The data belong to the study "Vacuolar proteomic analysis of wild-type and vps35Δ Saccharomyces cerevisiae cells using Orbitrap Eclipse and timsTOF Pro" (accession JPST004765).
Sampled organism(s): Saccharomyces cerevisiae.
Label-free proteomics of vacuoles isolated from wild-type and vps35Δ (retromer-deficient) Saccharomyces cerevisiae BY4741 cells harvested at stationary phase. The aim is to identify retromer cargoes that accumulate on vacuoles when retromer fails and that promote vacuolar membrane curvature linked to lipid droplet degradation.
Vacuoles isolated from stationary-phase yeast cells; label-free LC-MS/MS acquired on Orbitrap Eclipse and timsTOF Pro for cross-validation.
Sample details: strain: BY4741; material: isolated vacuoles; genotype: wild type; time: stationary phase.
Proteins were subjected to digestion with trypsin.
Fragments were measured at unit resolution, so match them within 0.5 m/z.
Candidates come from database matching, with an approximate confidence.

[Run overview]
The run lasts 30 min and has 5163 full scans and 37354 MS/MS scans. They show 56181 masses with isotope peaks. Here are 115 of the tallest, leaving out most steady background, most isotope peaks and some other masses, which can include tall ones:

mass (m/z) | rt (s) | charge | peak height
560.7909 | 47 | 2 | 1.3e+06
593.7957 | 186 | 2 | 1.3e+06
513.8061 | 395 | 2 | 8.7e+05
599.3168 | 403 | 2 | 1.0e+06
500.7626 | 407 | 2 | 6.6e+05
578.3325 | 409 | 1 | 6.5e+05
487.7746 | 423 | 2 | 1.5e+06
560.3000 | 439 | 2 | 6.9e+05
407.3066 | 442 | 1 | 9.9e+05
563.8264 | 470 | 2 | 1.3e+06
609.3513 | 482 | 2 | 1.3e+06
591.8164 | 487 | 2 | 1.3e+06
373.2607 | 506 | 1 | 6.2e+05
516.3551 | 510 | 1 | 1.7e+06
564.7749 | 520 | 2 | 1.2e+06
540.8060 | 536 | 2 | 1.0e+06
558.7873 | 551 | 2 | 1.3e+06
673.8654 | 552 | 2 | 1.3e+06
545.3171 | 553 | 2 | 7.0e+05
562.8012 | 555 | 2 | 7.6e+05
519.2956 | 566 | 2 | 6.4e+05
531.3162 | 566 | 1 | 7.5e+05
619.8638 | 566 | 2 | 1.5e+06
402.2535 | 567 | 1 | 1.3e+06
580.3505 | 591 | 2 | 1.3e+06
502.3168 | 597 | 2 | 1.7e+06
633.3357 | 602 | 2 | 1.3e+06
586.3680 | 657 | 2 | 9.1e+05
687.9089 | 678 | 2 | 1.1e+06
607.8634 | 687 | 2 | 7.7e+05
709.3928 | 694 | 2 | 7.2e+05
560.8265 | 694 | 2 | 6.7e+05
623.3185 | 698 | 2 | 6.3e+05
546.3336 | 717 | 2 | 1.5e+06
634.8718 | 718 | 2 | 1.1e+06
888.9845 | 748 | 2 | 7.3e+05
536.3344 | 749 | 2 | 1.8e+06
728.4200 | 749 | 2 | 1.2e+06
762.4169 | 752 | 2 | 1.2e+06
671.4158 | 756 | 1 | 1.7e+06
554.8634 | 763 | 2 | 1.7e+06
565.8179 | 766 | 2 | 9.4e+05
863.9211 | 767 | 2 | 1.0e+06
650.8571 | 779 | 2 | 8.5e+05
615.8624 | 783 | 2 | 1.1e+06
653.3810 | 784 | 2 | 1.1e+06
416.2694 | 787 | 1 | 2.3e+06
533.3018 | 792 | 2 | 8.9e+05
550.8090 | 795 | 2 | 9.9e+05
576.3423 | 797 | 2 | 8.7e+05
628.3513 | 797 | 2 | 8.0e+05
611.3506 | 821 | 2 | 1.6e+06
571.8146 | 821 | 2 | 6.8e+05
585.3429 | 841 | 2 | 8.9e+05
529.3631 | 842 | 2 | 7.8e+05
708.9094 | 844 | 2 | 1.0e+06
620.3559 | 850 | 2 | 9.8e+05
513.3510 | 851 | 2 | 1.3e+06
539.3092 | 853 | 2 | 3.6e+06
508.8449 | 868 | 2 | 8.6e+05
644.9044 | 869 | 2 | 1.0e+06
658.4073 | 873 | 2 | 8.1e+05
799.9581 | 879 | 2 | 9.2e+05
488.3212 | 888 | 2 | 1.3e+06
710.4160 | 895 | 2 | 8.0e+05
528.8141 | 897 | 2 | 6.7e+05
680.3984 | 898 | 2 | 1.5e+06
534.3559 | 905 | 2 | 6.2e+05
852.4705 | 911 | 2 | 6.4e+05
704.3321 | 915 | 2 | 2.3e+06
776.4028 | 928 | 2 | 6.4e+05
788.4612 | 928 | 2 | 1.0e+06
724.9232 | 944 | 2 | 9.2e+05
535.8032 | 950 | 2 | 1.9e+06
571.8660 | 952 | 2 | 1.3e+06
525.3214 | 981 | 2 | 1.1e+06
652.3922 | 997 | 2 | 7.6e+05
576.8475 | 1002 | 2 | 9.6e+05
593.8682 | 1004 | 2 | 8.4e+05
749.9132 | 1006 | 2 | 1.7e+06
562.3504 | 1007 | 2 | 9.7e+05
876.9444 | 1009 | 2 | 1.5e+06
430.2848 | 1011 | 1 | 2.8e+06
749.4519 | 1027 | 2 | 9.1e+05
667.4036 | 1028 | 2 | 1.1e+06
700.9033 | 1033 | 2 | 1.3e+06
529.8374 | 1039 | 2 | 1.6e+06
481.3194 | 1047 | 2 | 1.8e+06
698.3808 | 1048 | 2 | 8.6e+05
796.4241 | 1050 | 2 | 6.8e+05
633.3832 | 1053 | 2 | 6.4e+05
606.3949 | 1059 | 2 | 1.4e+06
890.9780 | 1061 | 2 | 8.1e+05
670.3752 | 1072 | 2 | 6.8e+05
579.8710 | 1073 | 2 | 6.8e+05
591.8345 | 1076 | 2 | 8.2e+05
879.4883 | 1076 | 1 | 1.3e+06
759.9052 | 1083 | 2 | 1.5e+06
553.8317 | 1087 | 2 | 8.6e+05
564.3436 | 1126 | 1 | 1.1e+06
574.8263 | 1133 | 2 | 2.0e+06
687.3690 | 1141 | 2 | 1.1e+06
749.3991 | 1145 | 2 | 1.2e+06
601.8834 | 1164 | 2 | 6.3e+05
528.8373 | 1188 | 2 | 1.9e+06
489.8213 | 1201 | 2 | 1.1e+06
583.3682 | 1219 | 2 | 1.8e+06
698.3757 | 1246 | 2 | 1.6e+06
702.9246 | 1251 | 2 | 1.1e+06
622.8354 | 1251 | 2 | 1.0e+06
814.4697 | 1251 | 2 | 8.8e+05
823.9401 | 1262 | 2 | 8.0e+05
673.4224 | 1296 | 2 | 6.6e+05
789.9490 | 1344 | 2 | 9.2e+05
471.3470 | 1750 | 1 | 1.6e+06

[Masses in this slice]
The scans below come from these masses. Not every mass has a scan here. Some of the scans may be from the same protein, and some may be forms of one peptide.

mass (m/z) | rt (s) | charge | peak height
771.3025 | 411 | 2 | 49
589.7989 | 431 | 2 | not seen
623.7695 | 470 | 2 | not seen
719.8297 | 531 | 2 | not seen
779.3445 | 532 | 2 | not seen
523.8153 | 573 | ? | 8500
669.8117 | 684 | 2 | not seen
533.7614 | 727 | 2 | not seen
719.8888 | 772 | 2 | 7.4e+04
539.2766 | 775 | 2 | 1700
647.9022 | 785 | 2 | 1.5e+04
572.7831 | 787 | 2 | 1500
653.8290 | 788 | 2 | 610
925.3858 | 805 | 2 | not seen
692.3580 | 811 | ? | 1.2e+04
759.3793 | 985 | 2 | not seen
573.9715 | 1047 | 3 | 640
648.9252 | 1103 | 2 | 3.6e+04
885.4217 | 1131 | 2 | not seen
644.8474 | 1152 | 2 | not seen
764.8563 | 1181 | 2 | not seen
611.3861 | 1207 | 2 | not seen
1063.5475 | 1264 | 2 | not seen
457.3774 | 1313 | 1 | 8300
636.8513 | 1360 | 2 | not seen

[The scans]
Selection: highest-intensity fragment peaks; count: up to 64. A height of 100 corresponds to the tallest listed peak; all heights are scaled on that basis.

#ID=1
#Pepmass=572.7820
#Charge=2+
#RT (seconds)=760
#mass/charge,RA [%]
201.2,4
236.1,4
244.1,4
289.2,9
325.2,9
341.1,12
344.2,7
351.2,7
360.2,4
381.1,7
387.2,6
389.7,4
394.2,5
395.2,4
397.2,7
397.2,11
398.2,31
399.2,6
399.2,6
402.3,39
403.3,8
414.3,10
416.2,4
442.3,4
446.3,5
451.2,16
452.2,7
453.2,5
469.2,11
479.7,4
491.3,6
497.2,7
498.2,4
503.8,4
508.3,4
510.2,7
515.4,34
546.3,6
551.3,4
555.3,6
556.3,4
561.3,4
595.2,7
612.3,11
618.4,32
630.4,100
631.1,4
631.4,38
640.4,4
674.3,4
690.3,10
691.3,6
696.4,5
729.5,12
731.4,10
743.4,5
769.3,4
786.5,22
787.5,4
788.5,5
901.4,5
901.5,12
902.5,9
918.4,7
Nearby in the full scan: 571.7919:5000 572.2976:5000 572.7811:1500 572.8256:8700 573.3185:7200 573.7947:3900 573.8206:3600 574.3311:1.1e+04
Marked peaks:
* 289.2 = y2+ +NR
* 402.3 = y3+ +I
* 515.4 = y4+ +I
* 630.4 = y5+ +D
* 729.5 = y6+ +V
* 786.5 = y7+ +G
* 901.5 = y8+ +D
* 451.2 = y8++
* 508.3 = y9++ +N
* 244.1 = b2+ +EN
* 416.2 = b4+ +DG
* 743.4 = b7+ +VDI
* 341.1 = b3-H2O+
* 398.2 = b4-H2O+
* 497.2 = b5-H2O+
* 612.3 = b6-H2O+
* 403.3 = y3+ iso1
* 787.5 = y7+ iso1
* 902.5 = y8+ iso1
Putative peptide: ENDGVDIINR (confidence 99%)

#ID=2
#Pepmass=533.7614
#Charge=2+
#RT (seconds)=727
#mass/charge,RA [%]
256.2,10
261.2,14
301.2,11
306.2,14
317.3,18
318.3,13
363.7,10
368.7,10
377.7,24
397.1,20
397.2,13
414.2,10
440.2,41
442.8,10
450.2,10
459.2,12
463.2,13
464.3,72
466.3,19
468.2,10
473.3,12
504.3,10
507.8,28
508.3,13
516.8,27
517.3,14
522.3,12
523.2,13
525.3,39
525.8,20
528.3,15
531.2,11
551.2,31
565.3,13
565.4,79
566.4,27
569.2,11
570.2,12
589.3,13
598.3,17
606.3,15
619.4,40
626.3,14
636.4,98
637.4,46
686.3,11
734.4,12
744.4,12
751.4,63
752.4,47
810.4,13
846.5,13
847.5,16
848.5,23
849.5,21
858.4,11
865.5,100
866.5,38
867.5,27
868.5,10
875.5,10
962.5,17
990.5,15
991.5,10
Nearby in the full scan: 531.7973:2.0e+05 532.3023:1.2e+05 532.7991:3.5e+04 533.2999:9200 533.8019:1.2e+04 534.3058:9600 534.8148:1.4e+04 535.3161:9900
Marked peaks:
* 317.3 = y3+ +GIK
* 464.3 = y4+ +F
* 565.4 = y5+ +T
* 636.4 = y6+ +A
* 751.4 = y7+ +D
* 865.5 = y8+ +N
* 619.4 = y6-NH3+
* 734.4 = y7-NH3+
* 847.5 = y8-H2O+
* 848.5 = y8-NH3+
* 962.5 = y9-NH3+
* 414.2 = b4-NH3+
* 566.4 = y5+ iso1
* 637.4 = y6+ iso1
* 866.5 = y8+ iso1
Putative peptide: SNNDATFGIK (confidence 99%)

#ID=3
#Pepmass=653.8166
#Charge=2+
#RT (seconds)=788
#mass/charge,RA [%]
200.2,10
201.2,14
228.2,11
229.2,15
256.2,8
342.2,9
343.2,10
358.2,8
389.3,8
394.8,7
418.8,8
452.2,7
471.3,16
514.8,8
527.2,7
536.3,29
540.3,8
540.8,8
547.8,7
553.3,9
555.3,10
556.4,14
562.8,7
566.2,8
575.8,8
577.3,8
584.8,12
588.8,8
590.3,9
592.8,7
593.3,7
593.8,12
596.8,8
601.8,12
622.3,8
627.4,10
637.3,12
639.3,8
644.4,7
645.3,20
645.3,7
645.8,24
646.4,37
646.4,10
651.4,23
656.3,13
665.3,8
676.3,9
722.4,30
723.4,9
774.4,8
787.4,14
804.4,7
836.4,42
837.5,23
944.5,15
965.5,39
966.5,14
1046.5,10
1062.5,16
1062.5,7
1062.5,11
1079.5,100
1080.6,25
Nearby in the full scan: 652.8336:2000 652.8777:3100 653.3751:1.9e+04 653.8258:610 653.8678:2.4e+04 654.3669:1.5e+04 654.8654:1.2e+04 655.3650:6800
Marked peaks:
* 389.3 = y3+ +IEK
* 536.3 = y4+ +F
* 651.4 = y5+ +D
* 722.4 = y6+ +A
* 836.4 = y7+ +N
* 418.8 = y7++
* 965.5 = y8+ +E
* 1079.5 = y9+ +N
* 540.3 = y9++
* 596.8 = y10++ +I
* 228.2 = b2+ +NI
* 342.2 = b3+ +N
* 471.3 = b4+ +E
* 656.3 = b6+ +NA
* 1062.5 = y9-NH3+
* 639.3 = b6-NH3+
* 200.2 = a2+
* 723.4 = y6+ iso1
* 837.5 = y7+ iso1
* 966.5 = y8+ iso1
* 1080.6 = y9+ iso1
Putative peptide: NINENADFIEK (confidence 99%)

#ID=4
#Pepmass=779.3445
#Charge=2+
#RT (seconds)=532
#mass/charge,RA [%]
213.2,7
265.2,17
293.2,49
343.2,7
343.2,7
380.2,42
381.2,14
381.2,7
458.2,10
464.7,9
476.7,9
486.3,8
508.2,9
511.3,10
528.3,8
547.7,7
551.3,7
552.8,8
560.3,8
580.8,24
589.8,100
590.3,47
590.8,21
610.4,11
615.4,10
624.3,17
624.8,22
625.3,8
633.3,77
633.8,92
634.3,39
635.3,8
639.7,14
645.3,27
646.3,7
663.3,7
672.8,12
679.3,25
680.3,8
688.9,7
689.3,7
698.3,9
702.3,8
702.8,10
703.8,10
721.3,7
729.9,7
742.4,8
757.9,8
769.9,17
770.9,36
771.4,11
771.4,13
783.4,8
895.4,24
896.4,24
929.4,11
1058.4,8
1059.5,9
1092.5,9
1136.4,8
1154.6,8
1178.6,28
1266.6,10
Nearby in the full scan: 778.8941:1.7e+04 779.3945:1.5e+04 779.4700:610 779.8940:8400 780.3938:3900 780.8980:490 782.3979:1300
Marked peaks:
* 551.3 = y4+
* 679.3 = y6+ +GA
* 895.4 = y8+ +DT
* 1178.6 = y11+ +PSV
* 589.8 = y11++
* 633.3 = y12++ +S
* 293.2 = b2+ +YE
* 380.2 = b3+ +S
* 663.3 = b6+ +PSV
* 580.8 = y11-H2O++
* 688.9 = y13-H2O++
* 645.3 = b6-H2O+
* 265.2 = a2+
* 381.2 = b3+ iso1
* 680.3 = y6+ iso1
Putative peptide: YESPSVDTGAQM(ox)EK (confidence 40%); or something else (confidence 60%)

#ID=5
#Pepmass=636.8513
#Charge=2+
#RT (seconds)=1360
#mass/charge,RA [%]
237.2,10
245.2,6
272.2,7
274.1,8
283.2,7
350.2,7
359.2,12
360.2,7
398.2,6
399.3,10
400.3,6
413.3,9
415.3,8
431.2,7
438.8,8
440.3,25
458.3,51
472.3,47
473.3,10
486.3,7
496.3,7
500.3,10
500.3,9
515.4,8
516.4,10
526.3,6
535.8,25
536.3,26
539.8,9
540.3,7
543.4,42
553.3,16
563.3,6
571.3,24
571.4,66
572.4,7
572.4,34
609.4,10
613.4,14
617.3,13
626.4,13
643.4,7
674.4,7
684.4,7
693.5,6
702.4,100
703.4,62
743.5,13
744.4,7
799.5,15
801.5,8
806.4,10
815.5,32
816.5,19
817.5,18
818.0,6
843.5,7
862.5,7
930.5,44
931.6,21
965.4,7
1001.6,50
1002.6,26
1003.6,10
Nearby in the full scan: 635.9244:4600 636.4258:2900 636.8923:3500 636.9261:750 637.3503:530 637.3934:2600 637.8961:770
Marked peaks:
* 359.2 = y3+ +RPS
* 472.3 = y4+ +L
* 571.4 = y5+ +V
* 702.4 = y6+ +M
* 815.5 = y7+ +L
* 930.5 = y8+ +D
* 1001.6 = y9+ +A
* 272.2 = b3+ +TGL
* 458.3 = b5+ +AD
* 801.5 = b8+ +LMV
* 535.8 = b10++ +LR
* 440.3 = b5-H2O+
* 674.4 = a7+
* 553.3 = b6-H2O+ or y5-H2O+
* 473.3 = y4+ iso1
* 572.4 = y5+ iso1
* 816.5 = y7+ iso1
* 931.6 = y8+ iso1
* 1002.6 = y9+ iso1
Putative peptide: TGLADLMVLRPS (confidence 99%)

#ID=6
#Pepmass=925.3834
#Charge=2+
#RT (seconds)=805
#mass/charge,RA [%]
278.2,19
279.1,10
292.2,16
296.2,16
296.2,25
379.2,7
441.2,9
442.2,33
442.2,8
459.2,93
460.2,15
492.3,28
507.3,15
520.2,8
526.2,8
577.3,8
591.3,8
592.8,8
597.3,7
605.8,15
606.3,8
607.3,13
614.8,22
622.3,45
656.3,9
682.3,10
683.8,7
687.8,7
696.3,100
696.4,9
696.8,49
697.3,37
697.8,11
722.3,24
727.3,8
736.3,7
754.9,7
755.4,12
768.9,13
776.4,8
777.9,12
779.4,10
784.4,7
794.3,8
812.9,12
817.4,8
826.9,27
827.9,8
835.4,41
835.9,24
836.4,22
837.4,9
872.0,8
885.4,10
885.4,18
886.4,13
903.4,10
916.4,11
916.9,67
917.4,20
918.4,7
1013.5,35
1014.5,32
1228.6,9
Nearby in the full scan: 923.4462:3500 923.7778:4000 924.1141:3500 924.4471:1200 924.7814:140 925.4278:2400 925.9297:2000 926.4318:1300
Marked peaks:
* 296.2 = y2+ +NY
* 459.2 = y3+ +Y
* 622.3 = y4+ +Y
* 736.3 = y5+ +N
* 837.4 = y6+ +T
* 492.3 = b4+
* 607.3 = b5+ +D
* 722.3 = b6+ +D
* 885.4 = b7+ +Y
* 1013.5 = b8+ +Q
* 507.3 = b8++
* 1228.6 = b10+ +TN
* 614.8 = b10++
* 696.3 = b11++ +Y
* 777.9 = b12++ +Y
* 278.2 = y2-H2O+
* 441.2 = y3-H2O+
* 442.2 = y3-NH3+
* 916.4 = p-H2O++
* 460.2 = y3+ iso1
* 886.4 = b7+ iso1
Putative peptide: RATYDDYQTNYYNY (confidence 99%)

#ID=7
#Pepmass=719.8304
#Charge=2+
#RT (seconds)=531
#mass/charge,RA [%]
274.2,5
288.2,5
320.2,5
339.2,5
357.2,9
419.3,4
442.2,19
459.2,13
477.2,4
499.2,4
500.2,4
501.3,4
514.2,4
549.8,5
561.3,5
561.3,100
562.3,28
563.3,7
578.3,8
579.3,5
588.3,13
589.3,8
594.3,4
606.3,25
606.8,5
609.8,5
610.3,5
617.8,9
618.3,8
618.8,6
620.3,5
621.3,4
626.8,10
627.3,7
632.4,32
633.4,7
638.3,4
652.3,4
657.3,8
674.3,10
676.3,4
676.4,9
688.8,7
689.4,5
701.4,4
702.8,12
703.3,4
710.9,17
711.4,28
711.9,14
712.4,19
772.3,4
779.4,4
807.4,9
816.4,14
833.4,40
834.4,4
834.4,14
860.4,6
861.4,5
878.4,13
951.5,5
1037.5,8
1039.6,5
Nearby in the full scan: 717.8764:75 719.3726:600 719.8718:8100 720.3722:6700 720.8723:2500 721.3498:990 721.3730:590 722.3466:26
Marked peaks:
* 561.3 = y5+
* 632.4 = y6+ +A
* 833.4 = y8+ +NS
* 1037.5 = y10+ +GF
* 626.8 = y12++ +TN
* 288.2 = b3+ +ADT
* 459.2 = b5+ +NG
* 606.3 = b6+ +F
* 807.4 = b8+ +NS
* 878.4 = b9+ +A
* 701.4 = y7-H2O+
* 816.4 = y8-NH3+
* 617.8 = y12-H2O++
* 442.2 = b5-NH3+
* 588.3 = b6-H2O+
* 703.3 = b7-NH3+
* 860.4 = b9-H2O+
* 578.3 = a6+
* 779.4 = a8+
* 710.9 = p-H2O++
* 562.3 = y5+ iso1
* 633.4 = y6+ iso1
* 834.4 = y8+ iso1
Putative peptide: ADTNGFNSAPSTTR (confidence 99%)

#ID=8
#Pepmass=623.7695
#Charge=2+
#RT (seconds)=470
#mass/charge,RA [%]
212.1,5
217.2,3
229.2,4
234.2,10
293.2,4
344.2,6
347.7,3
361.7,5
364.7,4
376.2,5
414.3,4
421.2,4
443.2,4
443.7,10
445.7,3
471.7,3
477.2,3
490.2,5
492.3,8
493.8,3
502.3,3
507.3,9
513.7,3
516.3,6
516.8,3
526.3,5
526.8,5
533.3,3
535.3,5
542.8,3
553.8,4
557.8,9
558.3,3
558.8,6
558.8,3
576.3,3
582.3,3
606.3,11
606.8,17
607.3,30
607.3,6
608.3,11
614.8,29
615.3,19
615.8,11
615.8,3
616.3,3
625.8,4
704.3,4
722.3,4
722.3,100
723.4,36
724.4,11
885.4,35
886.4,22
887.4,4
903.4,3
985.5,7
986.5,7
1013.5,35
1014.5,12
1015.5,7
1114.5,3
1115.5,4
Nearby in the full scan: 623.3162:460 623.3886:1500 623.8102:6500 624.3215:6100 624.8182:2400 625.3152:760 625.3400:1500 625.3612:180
Compared with scan 6, this peptide measures about 603.23 Da lighter. Recurring here: that scan's b4+, b5+, b6+, b7+ and b8+. Shifted by that mass: that scan's y6+ to 234.2 (y2+ here).
Marked peaks:
* 234.2 = y2+ +TN
* 492.3 = b4+
* 607.3 = b5+ +D
* 722.3 = b6+ +D
* 885.4 = b7+ +Y
* 1013.5 = b8+ +Q
* 1114.5 = b9+ +T
* 557.8 = b9++
* 217.2 = y2-NH3+
* 344.2 = y3-H2O+
* 704.3 = b6-H2O+
* 985.5 = a8+
* 507.3 = y4-H2O+ or b8++
* 614.8 = p-H2O++
* 723.4 = b6+ iso1
* 886.4 = b7+ iso1
* 1014.5 = b8+ iso1
Putative peptide: RATYDDYQTN (confidence 99%)

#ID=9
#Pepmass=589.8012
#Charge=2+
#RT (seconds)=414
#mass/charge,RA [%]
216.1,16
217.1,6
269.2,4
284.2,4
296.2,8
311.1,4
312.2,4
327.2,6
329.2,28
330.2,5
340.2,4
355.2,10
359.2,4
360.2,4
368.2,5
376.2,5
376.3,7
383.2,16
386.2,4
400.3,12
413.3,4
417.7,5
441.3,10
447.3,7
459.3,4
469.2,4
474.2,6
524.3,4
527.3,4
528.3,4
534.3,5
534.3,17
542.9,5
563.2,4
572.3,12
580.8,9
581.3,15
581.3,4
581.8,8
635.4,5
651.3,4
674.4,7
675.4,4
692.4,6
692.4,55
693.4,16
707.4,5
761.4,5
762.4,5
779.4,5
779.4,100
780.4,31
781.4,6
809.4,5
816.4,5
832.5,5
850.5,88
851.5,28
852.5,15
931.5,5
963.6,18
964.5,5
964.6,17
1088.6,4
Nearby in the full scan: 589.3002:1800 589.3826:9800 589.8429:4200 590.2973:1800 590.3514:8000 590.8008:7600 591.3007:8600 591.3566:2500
Marked peaks:
* 376.3 = y3+ +QTK
* 447.3 = y4+ +A
* 534.3 = y5+ +S
* 635.4 = y6+ +T
* 692.4 = y7+ +G
* 779.4 = y8+ +S
* 850.5 = y9+ +A
* 963.6 = y10+ +I
* 216.1 = b2+ +TN
* 329.2 = b3+ +I
* 400.3 = b4+ +A
* 931.5 = b10+
* 359.2 = y3-NH3+
* 674.4 = y7-H2O+
* 761.4 = y8-H2O+
* 762.4 = y8-NH3+
* 832.5 = y9-H2O+
* 311.1 = b3-H2O+
* 312.2 = b3-NH3+
* 383.2 = b4-NH3+
* 469.2 = b5-H2O+
* 527.3 = b6-NH3+
* 459.3 = a5+
* 580.8 = p-H2O++
* 693.4 = y7+ iso1
* 780.4 = y8+ iso1
* 851.5 = y9+ iso1
* 964.5 = y10+ iso1
Putative peptide: TNIASGTSAQTK (confidence 99%)

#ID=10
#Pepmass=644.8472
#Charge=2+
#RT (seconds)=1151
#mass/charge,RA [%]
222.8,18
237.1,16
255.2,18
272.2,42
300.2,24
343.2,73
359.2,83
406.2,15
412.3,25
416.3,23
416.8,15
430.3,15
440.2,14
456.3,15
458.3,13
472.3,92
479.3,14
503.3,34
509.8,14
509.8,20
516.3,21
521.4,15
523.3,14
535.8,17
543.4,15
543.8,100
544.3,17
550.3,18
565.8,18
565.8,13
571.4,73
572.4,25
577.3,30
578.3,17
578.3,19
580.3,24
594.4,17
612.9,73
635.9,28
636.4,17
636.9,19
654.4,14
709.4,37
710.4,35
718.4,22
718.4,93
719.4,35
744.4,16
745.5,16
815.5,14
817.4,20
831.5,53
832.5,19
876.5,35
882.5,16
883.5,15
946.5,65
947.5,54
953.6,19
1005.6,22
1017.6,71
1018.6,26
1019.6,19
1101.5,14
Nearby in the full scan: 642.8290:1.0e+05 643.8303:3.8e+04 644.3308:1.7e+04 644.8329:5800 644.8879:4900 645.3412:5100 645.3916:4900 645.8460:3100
Against scan 5, this peptide measures about 15.99 Da heavier. The peaks in common include scan 5's b3+, b5+, y3+ and y4+. Shifted by that mass, divided by the ion's charge: that scan's b8+ to 817.4, b10++ to 543.8, y6+ to 718.4, y7+ to 831.5, y8+ to 946.5.
Marked peaks:
* 359.2 = y3+ +RPS
* 472.3 = y4+ +L
* 718.4 = y6+ +M(ox)V
* 831.5 = y7+ +L
* 416.3 = y7++
* 946.5 = y8+ +D
* 1017.6 = y9+ +A
* 565.8 = y10++ +L
* 594.4 = y11++ +G
* 272.2 = b3+ +TGL
* 343.2 = b4+ +A
* 458.3 = b5+ +D
* 817.4 = b8+ +LM(ox)V
* 543.8 = b10++ +LR
* 440.2 = b5-H2O+
* 430.3 = a5+
* 543.4 = a6+
* 571.4 = y5+ or b6+
* 635.9 = p-H2O++
* 719.4 = y6+ iso1
* 832.5 = y7+ iso1
* 1018.6 = y9+ iso1
Putative peptide: TGLADLM(ox)VLRPS (confidence 99%)

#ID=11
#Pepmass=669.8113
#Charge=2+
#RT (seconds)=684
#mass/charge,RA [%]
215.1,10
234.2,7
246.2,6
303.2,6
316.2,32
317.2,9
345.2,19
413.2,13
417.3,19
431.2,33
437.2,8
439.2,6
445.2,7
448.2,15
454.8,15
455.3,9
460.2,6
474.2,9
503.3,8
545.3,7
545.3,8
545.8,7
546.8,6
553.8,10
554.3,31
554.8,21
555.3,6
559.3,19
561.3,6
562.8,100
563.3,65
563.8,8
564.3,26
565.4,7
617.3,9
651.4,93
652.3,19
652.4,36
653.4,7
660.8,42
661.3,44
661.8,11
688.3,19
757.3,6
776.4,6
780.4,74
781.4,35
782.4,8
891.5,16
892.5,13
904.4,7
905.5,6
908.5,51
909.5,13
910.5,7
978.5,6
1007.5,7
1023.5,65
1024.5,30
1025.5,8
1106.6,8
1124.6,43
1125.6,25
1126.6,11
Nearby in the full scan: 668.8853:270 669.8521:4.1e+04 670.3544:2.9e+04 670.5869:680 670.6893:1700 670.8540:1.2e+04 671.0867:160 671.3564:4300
Marked peaks:
* 246.2 = y2+ +VK
* 303.2 = y3+ +G
* 417.3 = y4+ +N
* 564.3 = y5+ +F
* 651.4 = y6+ +S
* 780.4 = y7+ +E
* 908.5 = y8+ +Q
* 454.8 = y8++
* 1023.5 = y9+ +D
* 1124.6 = y10+ +T
* 562.8 = y10++
* 215.1 = b2+ +DV
* 316.2 = b3+ +T
* 431.2 = b4+ +D
* 559.3 = b5+ +Q
* 688.3 = b6+ +E
* 891.5 = y8-NH3+
* 503.3 = y9-H2O++
* 1106.6 = y10-H2O+
* 553.8 = y10-H2O++
* 413.2 = b4-H2O+
* 757.3 = b7-H2O+
* 904.4 = b8-H2O+
* 660.8 = p-H2O++
* 565.4 = y5+ iso1
* 652.3 = y6+ iso1
* 781.4 = y7+ iso1
* 909.5 = y8+ iso1
* 1024.5 = y9+ iso1
* 1125.6 = y10+ iso1
Putative peptide: DVTDQESFNGVK (confidence 99%)

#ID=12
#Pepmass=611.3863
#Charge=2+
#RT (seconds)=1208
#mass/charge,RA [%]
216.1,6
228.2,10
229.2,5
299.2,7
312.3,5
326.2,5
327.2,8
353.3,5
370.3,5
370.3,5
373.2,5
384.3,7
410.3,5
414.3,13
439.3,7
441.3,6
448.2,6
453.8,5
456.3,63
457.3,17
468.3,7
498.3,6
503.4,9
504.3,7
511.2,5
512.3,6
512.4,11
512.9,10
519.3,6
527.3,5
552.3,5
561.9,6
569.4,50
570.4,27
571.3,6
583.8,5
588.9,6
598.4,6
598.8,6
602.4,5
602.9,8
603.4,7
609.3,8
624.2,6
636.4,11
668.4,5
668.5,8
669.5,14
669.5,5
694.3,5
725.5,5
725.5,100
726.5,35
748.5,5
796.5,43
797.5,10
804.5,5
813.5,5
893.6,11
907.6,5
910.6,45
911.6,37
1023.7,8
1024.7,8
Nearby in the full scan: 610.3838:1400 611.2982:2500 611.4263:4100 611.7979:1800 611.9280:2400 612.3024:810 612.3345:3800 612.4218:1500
Marked peaks:
* 456.3 = y4+
* 569.4 = y5+ +L
* 668.5 = y6+ +V
* 725.5 = y7+ +G
* 796.5 = y8+ +A
* 910.6 = y9+ +N
* 1023.7 = y10+ +I
* 512.4 = y10++
* 561.9 = y11++ +V
* 312.3 = b3+ +VVI
* 439.3 = y4-NH3+
* 552.3 = y5-NH3+
* 893.6 = y9-NH3+
* 636.4 = b7-NH3+
* 748.5 = b8-H2O+
* 602.4 = p-H2O++
* 457.3 = y4+ iso1
* 726.5 = y7+ iso1
* 797.5 = y8+ iso1
Putative peptide: VVINAGVLPALR (confidence 99%)

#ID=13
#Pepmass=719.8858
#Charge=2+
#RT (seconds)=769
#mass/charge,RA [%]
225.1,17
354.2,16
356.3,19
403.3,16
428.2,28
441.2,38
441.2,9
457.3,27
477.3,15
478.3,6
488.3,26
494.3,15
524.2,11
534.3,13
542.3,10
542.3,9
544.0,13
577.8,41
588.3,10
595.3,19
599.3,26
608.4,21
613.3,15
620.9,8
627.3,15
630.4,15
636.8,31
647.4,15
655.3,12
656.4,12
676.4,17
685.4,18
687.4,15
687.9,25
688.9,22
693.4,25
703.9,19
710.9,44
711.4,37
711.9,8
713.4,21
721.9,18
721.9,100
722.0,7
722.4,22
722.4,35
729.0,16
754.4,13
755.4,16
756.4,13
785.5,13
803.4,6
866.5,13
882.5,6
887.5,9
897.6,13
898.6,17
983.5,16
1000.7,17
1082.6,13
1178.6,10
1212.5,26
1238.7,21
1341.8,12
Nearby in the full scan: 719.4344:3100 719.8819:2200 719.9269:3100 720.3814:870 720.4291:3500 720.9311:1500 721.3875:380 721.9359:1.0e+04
Marked peaks:
* 685.4 = y6+
* 897.6 = y8+ +LV
* 676.4 = y12++
* 225.1 = b2+ +SH
* 354.2 = b3+ +E
* 441.2 = b4+ +S
* 542.3 = b5+ +T
* 655.3 = b6+ +L
* 754.4 = b7+ +V
* 882.5 = b8+ +Q
* 983.5 = b9+ +T
* 524.2 = b5-H2O+
* 710.9 = p-H2O++
Putative peptide: SHESTLVQTPALR (confidence 99%)

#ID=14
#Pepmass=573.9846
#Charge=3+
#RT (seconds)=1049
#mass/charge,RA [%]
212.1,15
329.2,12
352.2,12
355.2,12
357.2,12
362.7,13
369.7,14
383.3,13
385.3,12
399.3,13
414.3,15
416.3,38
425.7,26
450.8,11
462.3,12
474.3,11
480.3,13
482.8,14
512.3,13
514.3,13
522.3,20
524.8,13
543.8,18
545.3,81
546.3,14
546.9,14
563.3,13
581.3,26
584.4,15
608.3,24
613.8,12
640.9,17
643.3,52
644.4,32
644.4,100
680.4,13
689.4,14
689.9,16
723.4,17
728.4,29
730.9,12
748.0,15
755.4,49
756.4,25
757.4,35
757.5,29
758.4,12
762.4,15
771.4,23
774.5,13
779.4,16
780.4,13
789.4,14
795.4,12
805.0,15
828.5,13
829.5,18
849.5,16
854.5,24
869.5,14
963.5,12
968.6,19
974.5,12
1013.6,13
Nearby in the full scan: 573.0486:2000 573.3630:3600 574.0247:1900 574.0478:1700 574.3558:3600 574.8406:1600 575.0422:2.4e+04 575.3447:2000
Marked peaks:
* 416.3 = y3+ +LQR
* 545.3 = y4+ +E
* 644.4 = y5+ +V
* 757.4 = y6+ +I
* 828.5 = y7+ +A
* 689.4 = y12++
* 581.3 = b5+
* 779.4 = b7+ +PT
* 963.5 = b9+ +LA
* 399.3 = y3-NH3+
* 563.3 = b5-H2O+
* 546.3 = y4+ iso1
Putative peptide: LNDTHPTLAIVELQR (confidence 98%)

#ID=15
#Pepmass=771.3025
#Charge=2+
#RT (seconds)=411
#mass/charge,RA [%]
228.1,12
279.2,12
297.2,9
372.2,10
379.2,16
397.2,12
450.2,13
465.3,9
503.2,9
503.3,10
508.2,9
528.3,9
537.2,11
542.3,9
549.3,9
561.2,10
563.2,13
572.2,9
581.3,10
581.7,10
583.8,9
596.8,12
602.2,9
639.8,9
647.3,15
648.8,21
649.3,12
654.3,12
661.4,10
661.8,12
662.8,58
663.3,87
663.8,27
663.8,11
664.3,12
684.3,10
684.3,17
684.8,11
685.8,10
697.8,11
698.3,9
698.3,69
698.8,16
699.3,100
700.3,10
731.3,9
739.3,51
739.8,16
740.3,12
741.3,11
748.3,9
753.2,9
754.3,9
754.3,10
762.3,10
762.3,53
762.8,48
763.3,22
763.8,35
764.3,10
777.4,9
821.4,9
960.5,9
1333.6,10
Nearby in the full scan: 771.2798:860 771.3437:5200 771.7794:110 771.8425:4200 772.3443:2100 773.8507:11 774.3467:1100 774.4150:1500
Marked peaks:
* 528.3 = y4+
* 1333.6 = y11+
* 397.2 = b4+
* 647.3 = b6+ +YS
* 662.8 = b11++
* 698.3 = b12++ +A
* 379.2 = b4-H2O+
* 542.3 = b5-H2O+
Putative peptide: AHSTYSDHDM(ox)YAQ (confidence 99%)

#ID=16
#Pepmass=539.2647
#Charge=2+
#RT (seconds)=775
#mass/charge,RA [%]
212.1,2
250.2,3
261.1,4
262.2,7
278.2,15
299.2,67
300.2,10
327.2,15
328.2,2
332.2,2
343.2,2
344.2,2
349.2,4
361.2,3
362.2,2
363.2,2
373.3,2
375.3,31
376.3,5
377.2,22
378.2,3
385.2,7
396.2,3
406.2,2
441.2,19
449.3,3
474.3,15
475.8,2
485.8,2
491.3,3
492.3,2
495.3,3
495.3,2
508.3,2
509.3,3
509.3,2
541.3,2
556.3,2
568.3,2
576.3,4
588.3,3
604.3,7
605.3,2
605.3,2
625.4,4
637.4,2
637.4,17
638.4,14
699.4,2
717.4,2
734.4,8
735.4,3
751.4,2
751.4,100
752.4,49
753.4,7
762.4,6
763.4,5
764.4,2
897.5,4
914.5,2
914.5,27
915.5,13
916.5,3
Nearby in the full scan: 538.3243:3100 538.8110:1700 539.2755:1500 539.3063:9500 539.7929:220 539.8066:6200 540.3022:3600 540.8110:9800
Marked peaks:
* 262.2 = y2+ +DK
* 375.3 = y3+ +I
* 474.3 = y4+ +V
* 637.4 = y5+ +Y
* 751.4 = y6+ +N
* 914.5 = y7+ +Y
* 327.2 = b2+ +YY
* 441.2 = b3+ +N
* 604.3 = b4+ +Y
* 734.4 = y6-NH3+
* 897.5 = y7-NH3+
* 299.2 = a2+
* 576.3 = a4+
* 605.3 = b4+ iso1
* 735.4 = y6-NH3+ iso1
* 752.4 = y6+ iso1
* 915.5 = y7+ iso1
Putative peptide: YYNYVIDK (confidence 99%)

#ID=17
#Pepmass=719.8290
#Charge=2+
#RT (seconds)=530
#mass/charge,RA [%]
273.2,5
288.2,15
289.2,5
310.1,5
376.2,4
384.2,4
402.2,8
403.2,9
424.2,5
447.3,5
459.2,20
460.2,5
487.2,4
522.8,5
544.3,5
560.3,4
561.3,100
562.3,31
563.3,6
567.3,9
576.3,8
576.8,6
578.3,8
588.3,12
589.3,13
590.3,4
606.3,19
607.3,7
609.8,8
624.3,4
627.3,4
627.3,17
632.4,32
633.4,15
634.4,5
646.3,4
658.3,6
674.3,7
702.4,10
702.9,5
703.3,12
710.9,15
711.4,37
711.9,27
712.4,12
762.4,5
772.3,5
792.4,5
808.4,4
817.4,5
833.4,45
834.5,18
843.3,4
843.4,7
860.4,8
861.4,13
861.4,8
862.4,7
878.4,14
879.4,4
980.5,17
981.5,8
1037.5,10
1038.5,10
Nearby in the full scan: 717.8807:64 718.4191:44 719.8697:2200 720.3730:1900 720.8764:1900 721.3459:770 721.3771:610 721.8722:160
Same precursor as scan 7 and at about the same time. Recurring here: scan 7's b3+, b5+, b6+, b9+, y5+, y6+, y8+ and y10+.
Marked peaks:
* 561.3 = y5+
* 632.4 = y6+ +A
* 833.4 = y8+ +NS
* 980.5 = y9+ +F
* 1037.5 = y10+ +G
* 576.3 = y11++ +N
* 288.2 = b3+ +ADT
* 402.2 = b4+ +N
* 459.2 = b5+ +G
* 606.3 = b6+ +F
* 878.4 = b9+ +NSA
* 447.3 = y4-NH3+
* 544.3 = y5-NH3+
* 567.3 = y11-H2O++
* 384.2 = b4-H2O+
* 588.3 = b6-H2O+
* 589.3 = b6-NH3+
* 703.3 = b7-NH3+
* 860.4 = b9-H2O+
* 861.4 = b9-NH3+
* 578.3 = a6+
* 702.4 = b7-H2O+ or y7-NH3+
* 710.9 = p-H2O++
* 460.2 = b5+ iso1
* 562.3 = y5+ iso1
* 590.3 = b6-NH3+ iso1
* 607.3 = b6+ iso1
* 633.4 = y6+ iso1
* 834.5 = y8+ iso1
* 879.4 = b9+ iso1
* 981.5 = y9+ iso1
Putative peptide: ADTNGFNSAPSTTR (confidence 90%)

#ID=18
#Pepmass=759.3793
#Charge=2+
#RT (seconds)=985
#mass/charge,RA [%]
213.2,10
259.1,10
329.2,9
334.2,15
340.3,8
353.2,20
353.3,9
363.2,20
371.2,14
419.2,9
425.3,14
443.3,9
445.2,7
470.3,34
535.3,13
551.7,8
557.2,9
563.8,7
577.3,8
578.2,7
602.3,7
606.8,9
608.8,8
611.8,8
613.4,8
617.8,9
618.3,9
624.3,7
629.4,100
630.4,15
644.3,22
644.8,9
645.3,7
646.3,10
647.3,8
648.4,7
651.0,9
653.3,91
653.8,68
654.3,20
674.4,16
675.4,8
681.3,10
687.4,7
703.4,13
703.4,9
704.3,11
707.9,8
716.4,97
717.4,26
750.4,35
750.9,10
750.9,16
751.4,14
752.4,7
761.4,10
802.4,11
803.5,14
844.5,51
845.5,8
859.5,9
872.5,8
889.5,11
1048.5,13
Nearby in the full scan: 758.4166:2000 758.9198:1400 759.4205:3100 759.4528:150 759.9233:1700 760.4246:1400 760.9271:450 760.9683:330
Marked peaks:
* 419.2 = y3+ +EDR
* 629.4 = y5+ +PL
* 716.4 = y6+ +S
* 844.5 = y7+ +Q
* 1048.5 = y9+ +GF
* 617.8 = y11++ +GE
* 653.3 = y12++ +A
* 213.2 = b2+ +LV
* 470.3 = b5+ +AGE
* 674.4 = b7+ +GF
* 802.4 = b8+ +Q
* 889.5 = b9+ +S
* 872.5 = b9-NH3+
* 750.4 = p-H2O++
* 630.4 = y5+ iso1
* 675.4 = b7+ iso1
* 717.4 = y6+ iso1
* 845.5 = y7+ iso1
Putative peptide: LVAGEGFQSPLEDR (confidence 99%)

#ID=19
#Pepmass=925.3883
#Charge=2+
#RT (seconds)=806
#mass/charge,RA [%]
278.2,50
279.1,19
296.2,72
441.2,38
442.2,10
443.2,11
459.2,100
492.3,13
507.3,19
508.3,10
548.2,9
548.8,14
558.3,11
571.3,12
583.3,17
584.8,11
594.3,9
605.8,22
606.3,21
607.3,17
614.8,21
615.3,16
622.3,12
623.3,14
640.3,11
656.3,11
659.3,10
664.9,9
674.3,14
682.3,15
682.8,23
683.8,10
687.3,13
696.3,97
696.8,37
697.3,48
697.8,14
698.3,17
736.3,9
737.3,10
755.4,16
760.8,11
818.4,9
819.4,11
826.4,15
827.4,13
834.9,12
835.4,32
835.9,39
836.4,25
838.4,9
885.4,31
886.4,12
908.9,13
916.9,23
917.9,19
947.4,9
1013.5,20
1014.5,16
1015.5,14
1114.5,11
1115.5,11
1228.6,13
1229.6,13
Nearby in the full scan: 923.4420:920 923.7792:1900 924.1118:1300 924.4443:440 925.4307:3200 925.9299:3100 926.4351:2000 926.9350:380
The same precursor as scan 6 and at about the same time. The peaks in common include scan 6's b7+, b8+, b10+, b11++, y2+, y3+, y4+ and y5+.
Marked peaks:
* 296.2 = y2+ +NY
* 459.2 = y3+ +Y
* 622.3 = y4+ +Y
* 736.3 = y5+ +N
* 492.3 = b4+
* 607.3 = b5+ +D
* 885.4 = b7+ +DY
* 1013.5 = b8+ +Q
* 1114.5 = b9+ +T
* 1228.6 = b10+ +N
* 696.3 = b11++ +Y
* 278.2 = y2-H2O+
* 441.2 = y3-H2O+
* 947.4 = y7-H2O+
* 886.4 = b7+ iso1
* 1014.5 = b8+ iso1
* 1229.6 = b10+ iso1
Putative peptide: RATYDDYQTNYYNY (confidence 99%)

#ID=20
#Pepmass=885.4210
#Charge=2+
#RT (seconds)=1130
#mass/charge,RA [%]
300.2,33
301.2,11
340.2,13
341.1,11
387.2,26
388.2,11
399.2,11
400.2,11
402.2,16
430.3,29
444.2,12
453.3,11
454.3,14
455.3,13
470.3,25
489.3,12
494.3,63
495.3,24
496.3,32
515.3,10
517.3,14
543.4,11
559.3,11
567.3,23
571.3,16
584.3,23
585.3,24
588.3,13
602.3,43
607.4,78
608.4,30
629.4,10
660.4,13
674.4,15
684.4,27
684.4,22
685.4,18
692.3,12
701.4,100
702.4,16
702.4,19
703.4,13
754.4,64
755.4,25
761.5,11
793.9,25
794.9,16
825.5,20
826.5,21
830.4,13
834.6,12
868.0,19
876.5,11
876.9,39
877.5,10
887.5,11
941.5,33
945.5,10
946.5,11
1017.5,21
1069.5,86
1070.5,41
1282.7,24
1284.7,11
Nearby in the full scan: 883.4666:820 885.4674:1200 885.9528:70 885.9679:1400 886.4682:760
Marked peaks:
* 494.3 = y4+
* 607.4 = y5+ +L
* 754.4 = y6+ +F
* 825.5 = y7+ +A
* 1069.5 = y9+ +ED
* 1282.7 = y11+ +NV
* 692.3 = y12++ +T
* 300.2 = b3+ +ALD
* 387.2 = b4+ +S
* 602.3 = b6+ +TN
* 701.4 = b7+ +V
* 830.4 = b8+ +E
* 945.5 = b9+ +D
* 470.3 = b5-H2O+
* 584.3 = b6-H2O+
* 585.3 = b6-NH3+
* 684.4 = b7-NH3+
* 876.5 = p-H2O++
* 495.3 = y4+ iso1
* 608.4 = y5+ iso1
* 702.4 = b7+ iso1
* 755.4 = y6+ iso1
* 1070.5 = y9+ iso1
Putative peptide: ALDSTNVEDAFLTM(ox)AR (confidence 99%)

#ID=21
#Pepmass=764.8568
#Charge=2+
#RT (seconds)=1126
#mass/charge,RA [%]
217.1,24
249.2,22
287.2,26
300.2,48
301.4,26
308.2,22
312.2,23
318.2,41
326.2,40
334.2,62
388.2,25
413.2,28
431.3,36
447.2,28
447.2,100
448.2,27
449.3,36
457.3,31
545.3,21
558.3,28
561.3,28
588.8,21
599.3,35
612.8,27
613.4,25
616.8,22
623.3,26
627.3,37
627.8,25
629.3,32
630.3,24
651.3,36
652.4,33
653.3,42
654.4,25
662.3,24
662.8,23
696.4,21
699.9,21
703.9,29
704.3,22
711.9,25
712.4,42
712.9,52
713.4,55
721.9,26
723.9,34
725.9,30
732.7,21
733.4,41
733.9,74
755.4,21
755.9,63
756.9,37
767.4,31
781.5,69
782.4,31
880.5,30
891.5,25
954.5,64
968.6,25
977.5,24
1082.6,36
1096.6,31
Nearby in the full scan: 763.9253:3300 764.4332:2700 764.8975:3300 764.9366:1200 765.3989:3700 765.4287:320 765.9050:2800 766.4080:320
Marked peaks:
* 712.4 = y6+
* 413.2 = y7++ +I
* 954.5 = y8+ +E
* 1082.6 = y9+ +Q
* 334.2 = b2+ +M(ox)W
* 447.2 = b3+ +L
* 704.3 = b5+ +QE
* 558.3 = b4-NH3+
* 755.9 = p-H2O++
* 448.2 = b3+ iso1
Putative peptide: M(ox)WLQEIDRYATS (confidence 45%); or something else (confidence 55%)

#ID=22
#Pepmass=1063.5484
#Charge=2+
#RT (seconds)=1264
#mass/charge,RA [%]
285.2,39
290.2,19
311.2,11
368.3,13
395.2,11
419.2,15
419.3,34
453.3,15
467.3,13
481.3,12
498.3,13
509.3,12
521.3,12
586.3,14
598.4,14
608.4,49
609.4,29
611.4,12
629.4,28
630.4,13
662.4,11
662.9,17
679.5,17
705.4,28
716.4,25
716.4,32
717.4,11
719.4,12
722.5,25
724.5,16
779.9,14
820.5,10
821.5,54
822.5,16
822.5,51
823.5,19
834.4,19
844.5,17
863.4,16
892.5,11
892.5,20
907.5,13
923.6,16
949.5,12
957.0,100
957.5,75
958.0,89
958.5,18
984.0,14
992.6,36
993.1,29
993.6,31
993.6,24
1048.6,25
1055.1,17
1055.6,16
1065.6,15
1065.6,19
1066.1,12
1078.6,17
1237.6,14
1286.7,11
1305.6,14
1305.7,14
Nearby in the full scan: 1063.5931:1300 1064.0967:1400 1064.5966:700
Compared with scan 18, the neutral mass is about 608.34 Da heavier. Shared peaks include that scan's y3+, y5+, y6+, y7+ and y9+. Moved by the same mass, divided by the ion's charge: scan 18's b2+ to 821.5 (b9+ here), b5+ to 1078.6 (b12+ here), y12++ to 957.0 (y18++ here).
Marked peaks:
* 290.2 = y2+ +DR
* 419.3 = y3+ +E
* 629.4 = y5+ +PL
* 716.4 = y6+ +S
* 844.5 = y7+ +Q
* 1048.6 = y9+ +GF
* 1305.6 = y12+ +AGE
* 957.0 = y18++
* 992.6 = y19++ +A
* 311.2 = b4+
* 368.3 = b5+ +G
* 481.3 = b6+ +I
* 609.4 = b7+ +Q
* 722.5 = b8+ +L
* 821.5 = b9+ +V
* 892.5 = b10+ +A
* 949.5 = b11+ +G
* 1078.6 = b12+ +E
* 611.4 = y5-H2O+
* 705.4 = b8-NH3+
* 453.3 = a6+
* 630.4 = y5+ iso1
* 717.4 = y6+ iso1
* 822.5 = b9+ iso1
Putative peptide: AAAPGIQLVAGEGFQSPLEDR (confidence 99%)

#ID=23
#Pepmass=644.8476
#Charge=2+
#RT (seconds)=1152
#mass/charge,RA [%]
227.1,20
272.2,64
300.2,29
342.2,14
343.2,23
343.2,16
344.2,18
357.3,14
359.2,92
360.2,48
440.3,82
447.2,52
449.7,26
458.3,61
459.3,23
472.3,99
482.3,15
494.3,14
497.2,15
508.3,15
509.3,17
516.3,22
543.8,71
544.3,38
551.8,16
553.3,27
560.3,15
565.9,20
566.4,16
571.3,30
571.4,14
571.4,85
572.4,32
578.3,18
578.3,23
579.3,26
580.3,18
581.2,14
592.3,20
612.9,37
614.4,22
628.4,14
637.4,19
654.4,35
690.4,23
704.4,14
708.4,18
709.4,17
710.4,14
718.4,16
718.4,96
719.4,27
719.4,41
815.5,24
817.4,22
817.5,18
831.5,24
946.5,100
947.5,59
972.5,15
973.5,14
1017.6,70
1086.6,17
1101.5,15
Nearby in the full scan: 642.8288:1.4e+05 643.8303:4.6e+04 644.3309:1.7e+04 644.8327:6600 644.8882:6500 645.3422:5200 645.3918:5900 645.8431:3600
The same precursor as scan 10 and at about the same time. Recurring here: scan 10's b10++, y3+, y4+, y6+, y7+, y8+, y9+ and y10++.
Marked peaks:
* 359.2 = y3+ +RPS
* 472.3 = y4+ +L
* 571.4 = y5+ +V
* 718.4 = y6+ +M(ox)
* 831.5 = y7+ +L
* 946.5 = y8+ +D
* 1017.6 = y9+ +A
* 509.3 = y9++
* 565.9 = y10++ +L
* 272.2 = b3+ +TGL
* 343.2 = b4+ +A
* 458.3 = b5+ +D
* 817.4 = b8+ +LM(ox)V
* 1086.6 = b10+ +LR
* 543.8 = b10++
* 342.2 = y3-NH3+
* 440.3 = b5-H2O+
* 690.4 = a7+
* 553.3 = b6-H2O+ or y5-H2O+
* 459.3 = b5+ iso1
* 572.4 = y5+ iso1
* 719.4 = y6+ iso1
* 947.5 = y8+ iso1
Putative peptide: TGLADLM(ox)VLRPS (confidence 99%)

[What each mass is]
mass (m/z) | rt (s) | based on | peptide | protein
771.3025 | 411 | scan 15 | AHSTYSDHDM(ox)YAQ | FMP45
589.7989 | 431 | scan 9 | TNIASGTSAQTK | SRP1
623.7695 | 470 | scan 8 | RATYDDYQTN | GSF2
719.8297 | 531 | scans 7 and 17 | ADTNGFNSAPSTTR | FMP45
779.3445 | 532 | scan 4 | YESPSVDTGAQM(ox)EK (only a guess) | FMP45, if the peptide is right
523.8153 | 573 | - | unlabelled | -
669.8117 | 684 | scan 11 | DVTDQESFNGVK | YPT1
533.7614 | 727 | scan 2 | SNNDATFGIK | GSF2
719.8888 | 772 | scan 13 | SHESTLVQTPALR | SRP1
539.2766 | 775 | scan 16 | YYNYVIDK | GSF2
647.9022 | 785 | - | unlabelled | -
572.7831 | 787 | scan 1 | ENDGVDIINR | GPH1
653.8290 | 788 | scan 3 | NINENADFIEK | SRP1
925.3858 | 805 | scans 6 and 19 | RATYDDYQTNYYNY | GSF2
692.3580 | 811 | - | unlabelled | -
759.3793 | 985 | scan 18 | LVAGEGFQSPLEDR | GSF2
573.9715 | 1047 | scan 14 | LNDTHPTLAIVELQR | GPH1
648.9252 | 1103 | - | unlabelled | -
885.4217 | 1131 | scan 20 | ALDSTNVEDAFLTM(ox)AR | YPT1
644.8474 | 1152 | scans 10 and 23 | TGLADLM(ox)VLRPS | GSF2
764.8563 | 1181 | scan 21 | M(ox)WLQEIDRYATS (only a guess) | YPT1, if the peptide is right
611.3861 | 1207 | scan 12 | VVINAGVLPALR | SRP1
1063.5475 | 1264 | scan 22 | AAAPGIQLVAGEGFQSPLEDR | GSF2
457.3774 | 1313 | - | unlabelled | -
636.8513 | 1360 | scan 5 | TGLADLMVLRPS | GSF2

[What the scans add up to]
- Scans 1 and 14: 2 peptides of Glycogen phosphorylase (GPH1, P06738). These scans cover residues 388-402 and 608-617 of its 902 residues.
- Scans 2, 5, 6, 8, 10, 16, 18, 19, 22 and 23: 7 peptides of Glucose-signaling factor 2 (GSF2, Q04697). These scans cover residues 37-48, 253-270, 286-306 and 386-395 of its 403 residues.
- Scans 3, 9, 12 and 13: 4 peptides of Importin subunit alpha (SRP1, Q02821). These scans cover residues 156-167, 309-321, 336-347 and 469-479 of its 542 residues.
- Scans 7, 15 and 17: 2 peptides of SUR7 family protein FMP45 (FMP45, Q07651). These scans cover residues 44-57 and 215-227 of its 309 residues. Scan 4 may belong here too.
- Scans 11 and 20: 2 peptides of GTP-binding protein YPT1 (YPT1, P01123). These scans cover residues 89-100 and 152-167 of its 206 residues. Scan 21 may belong here too.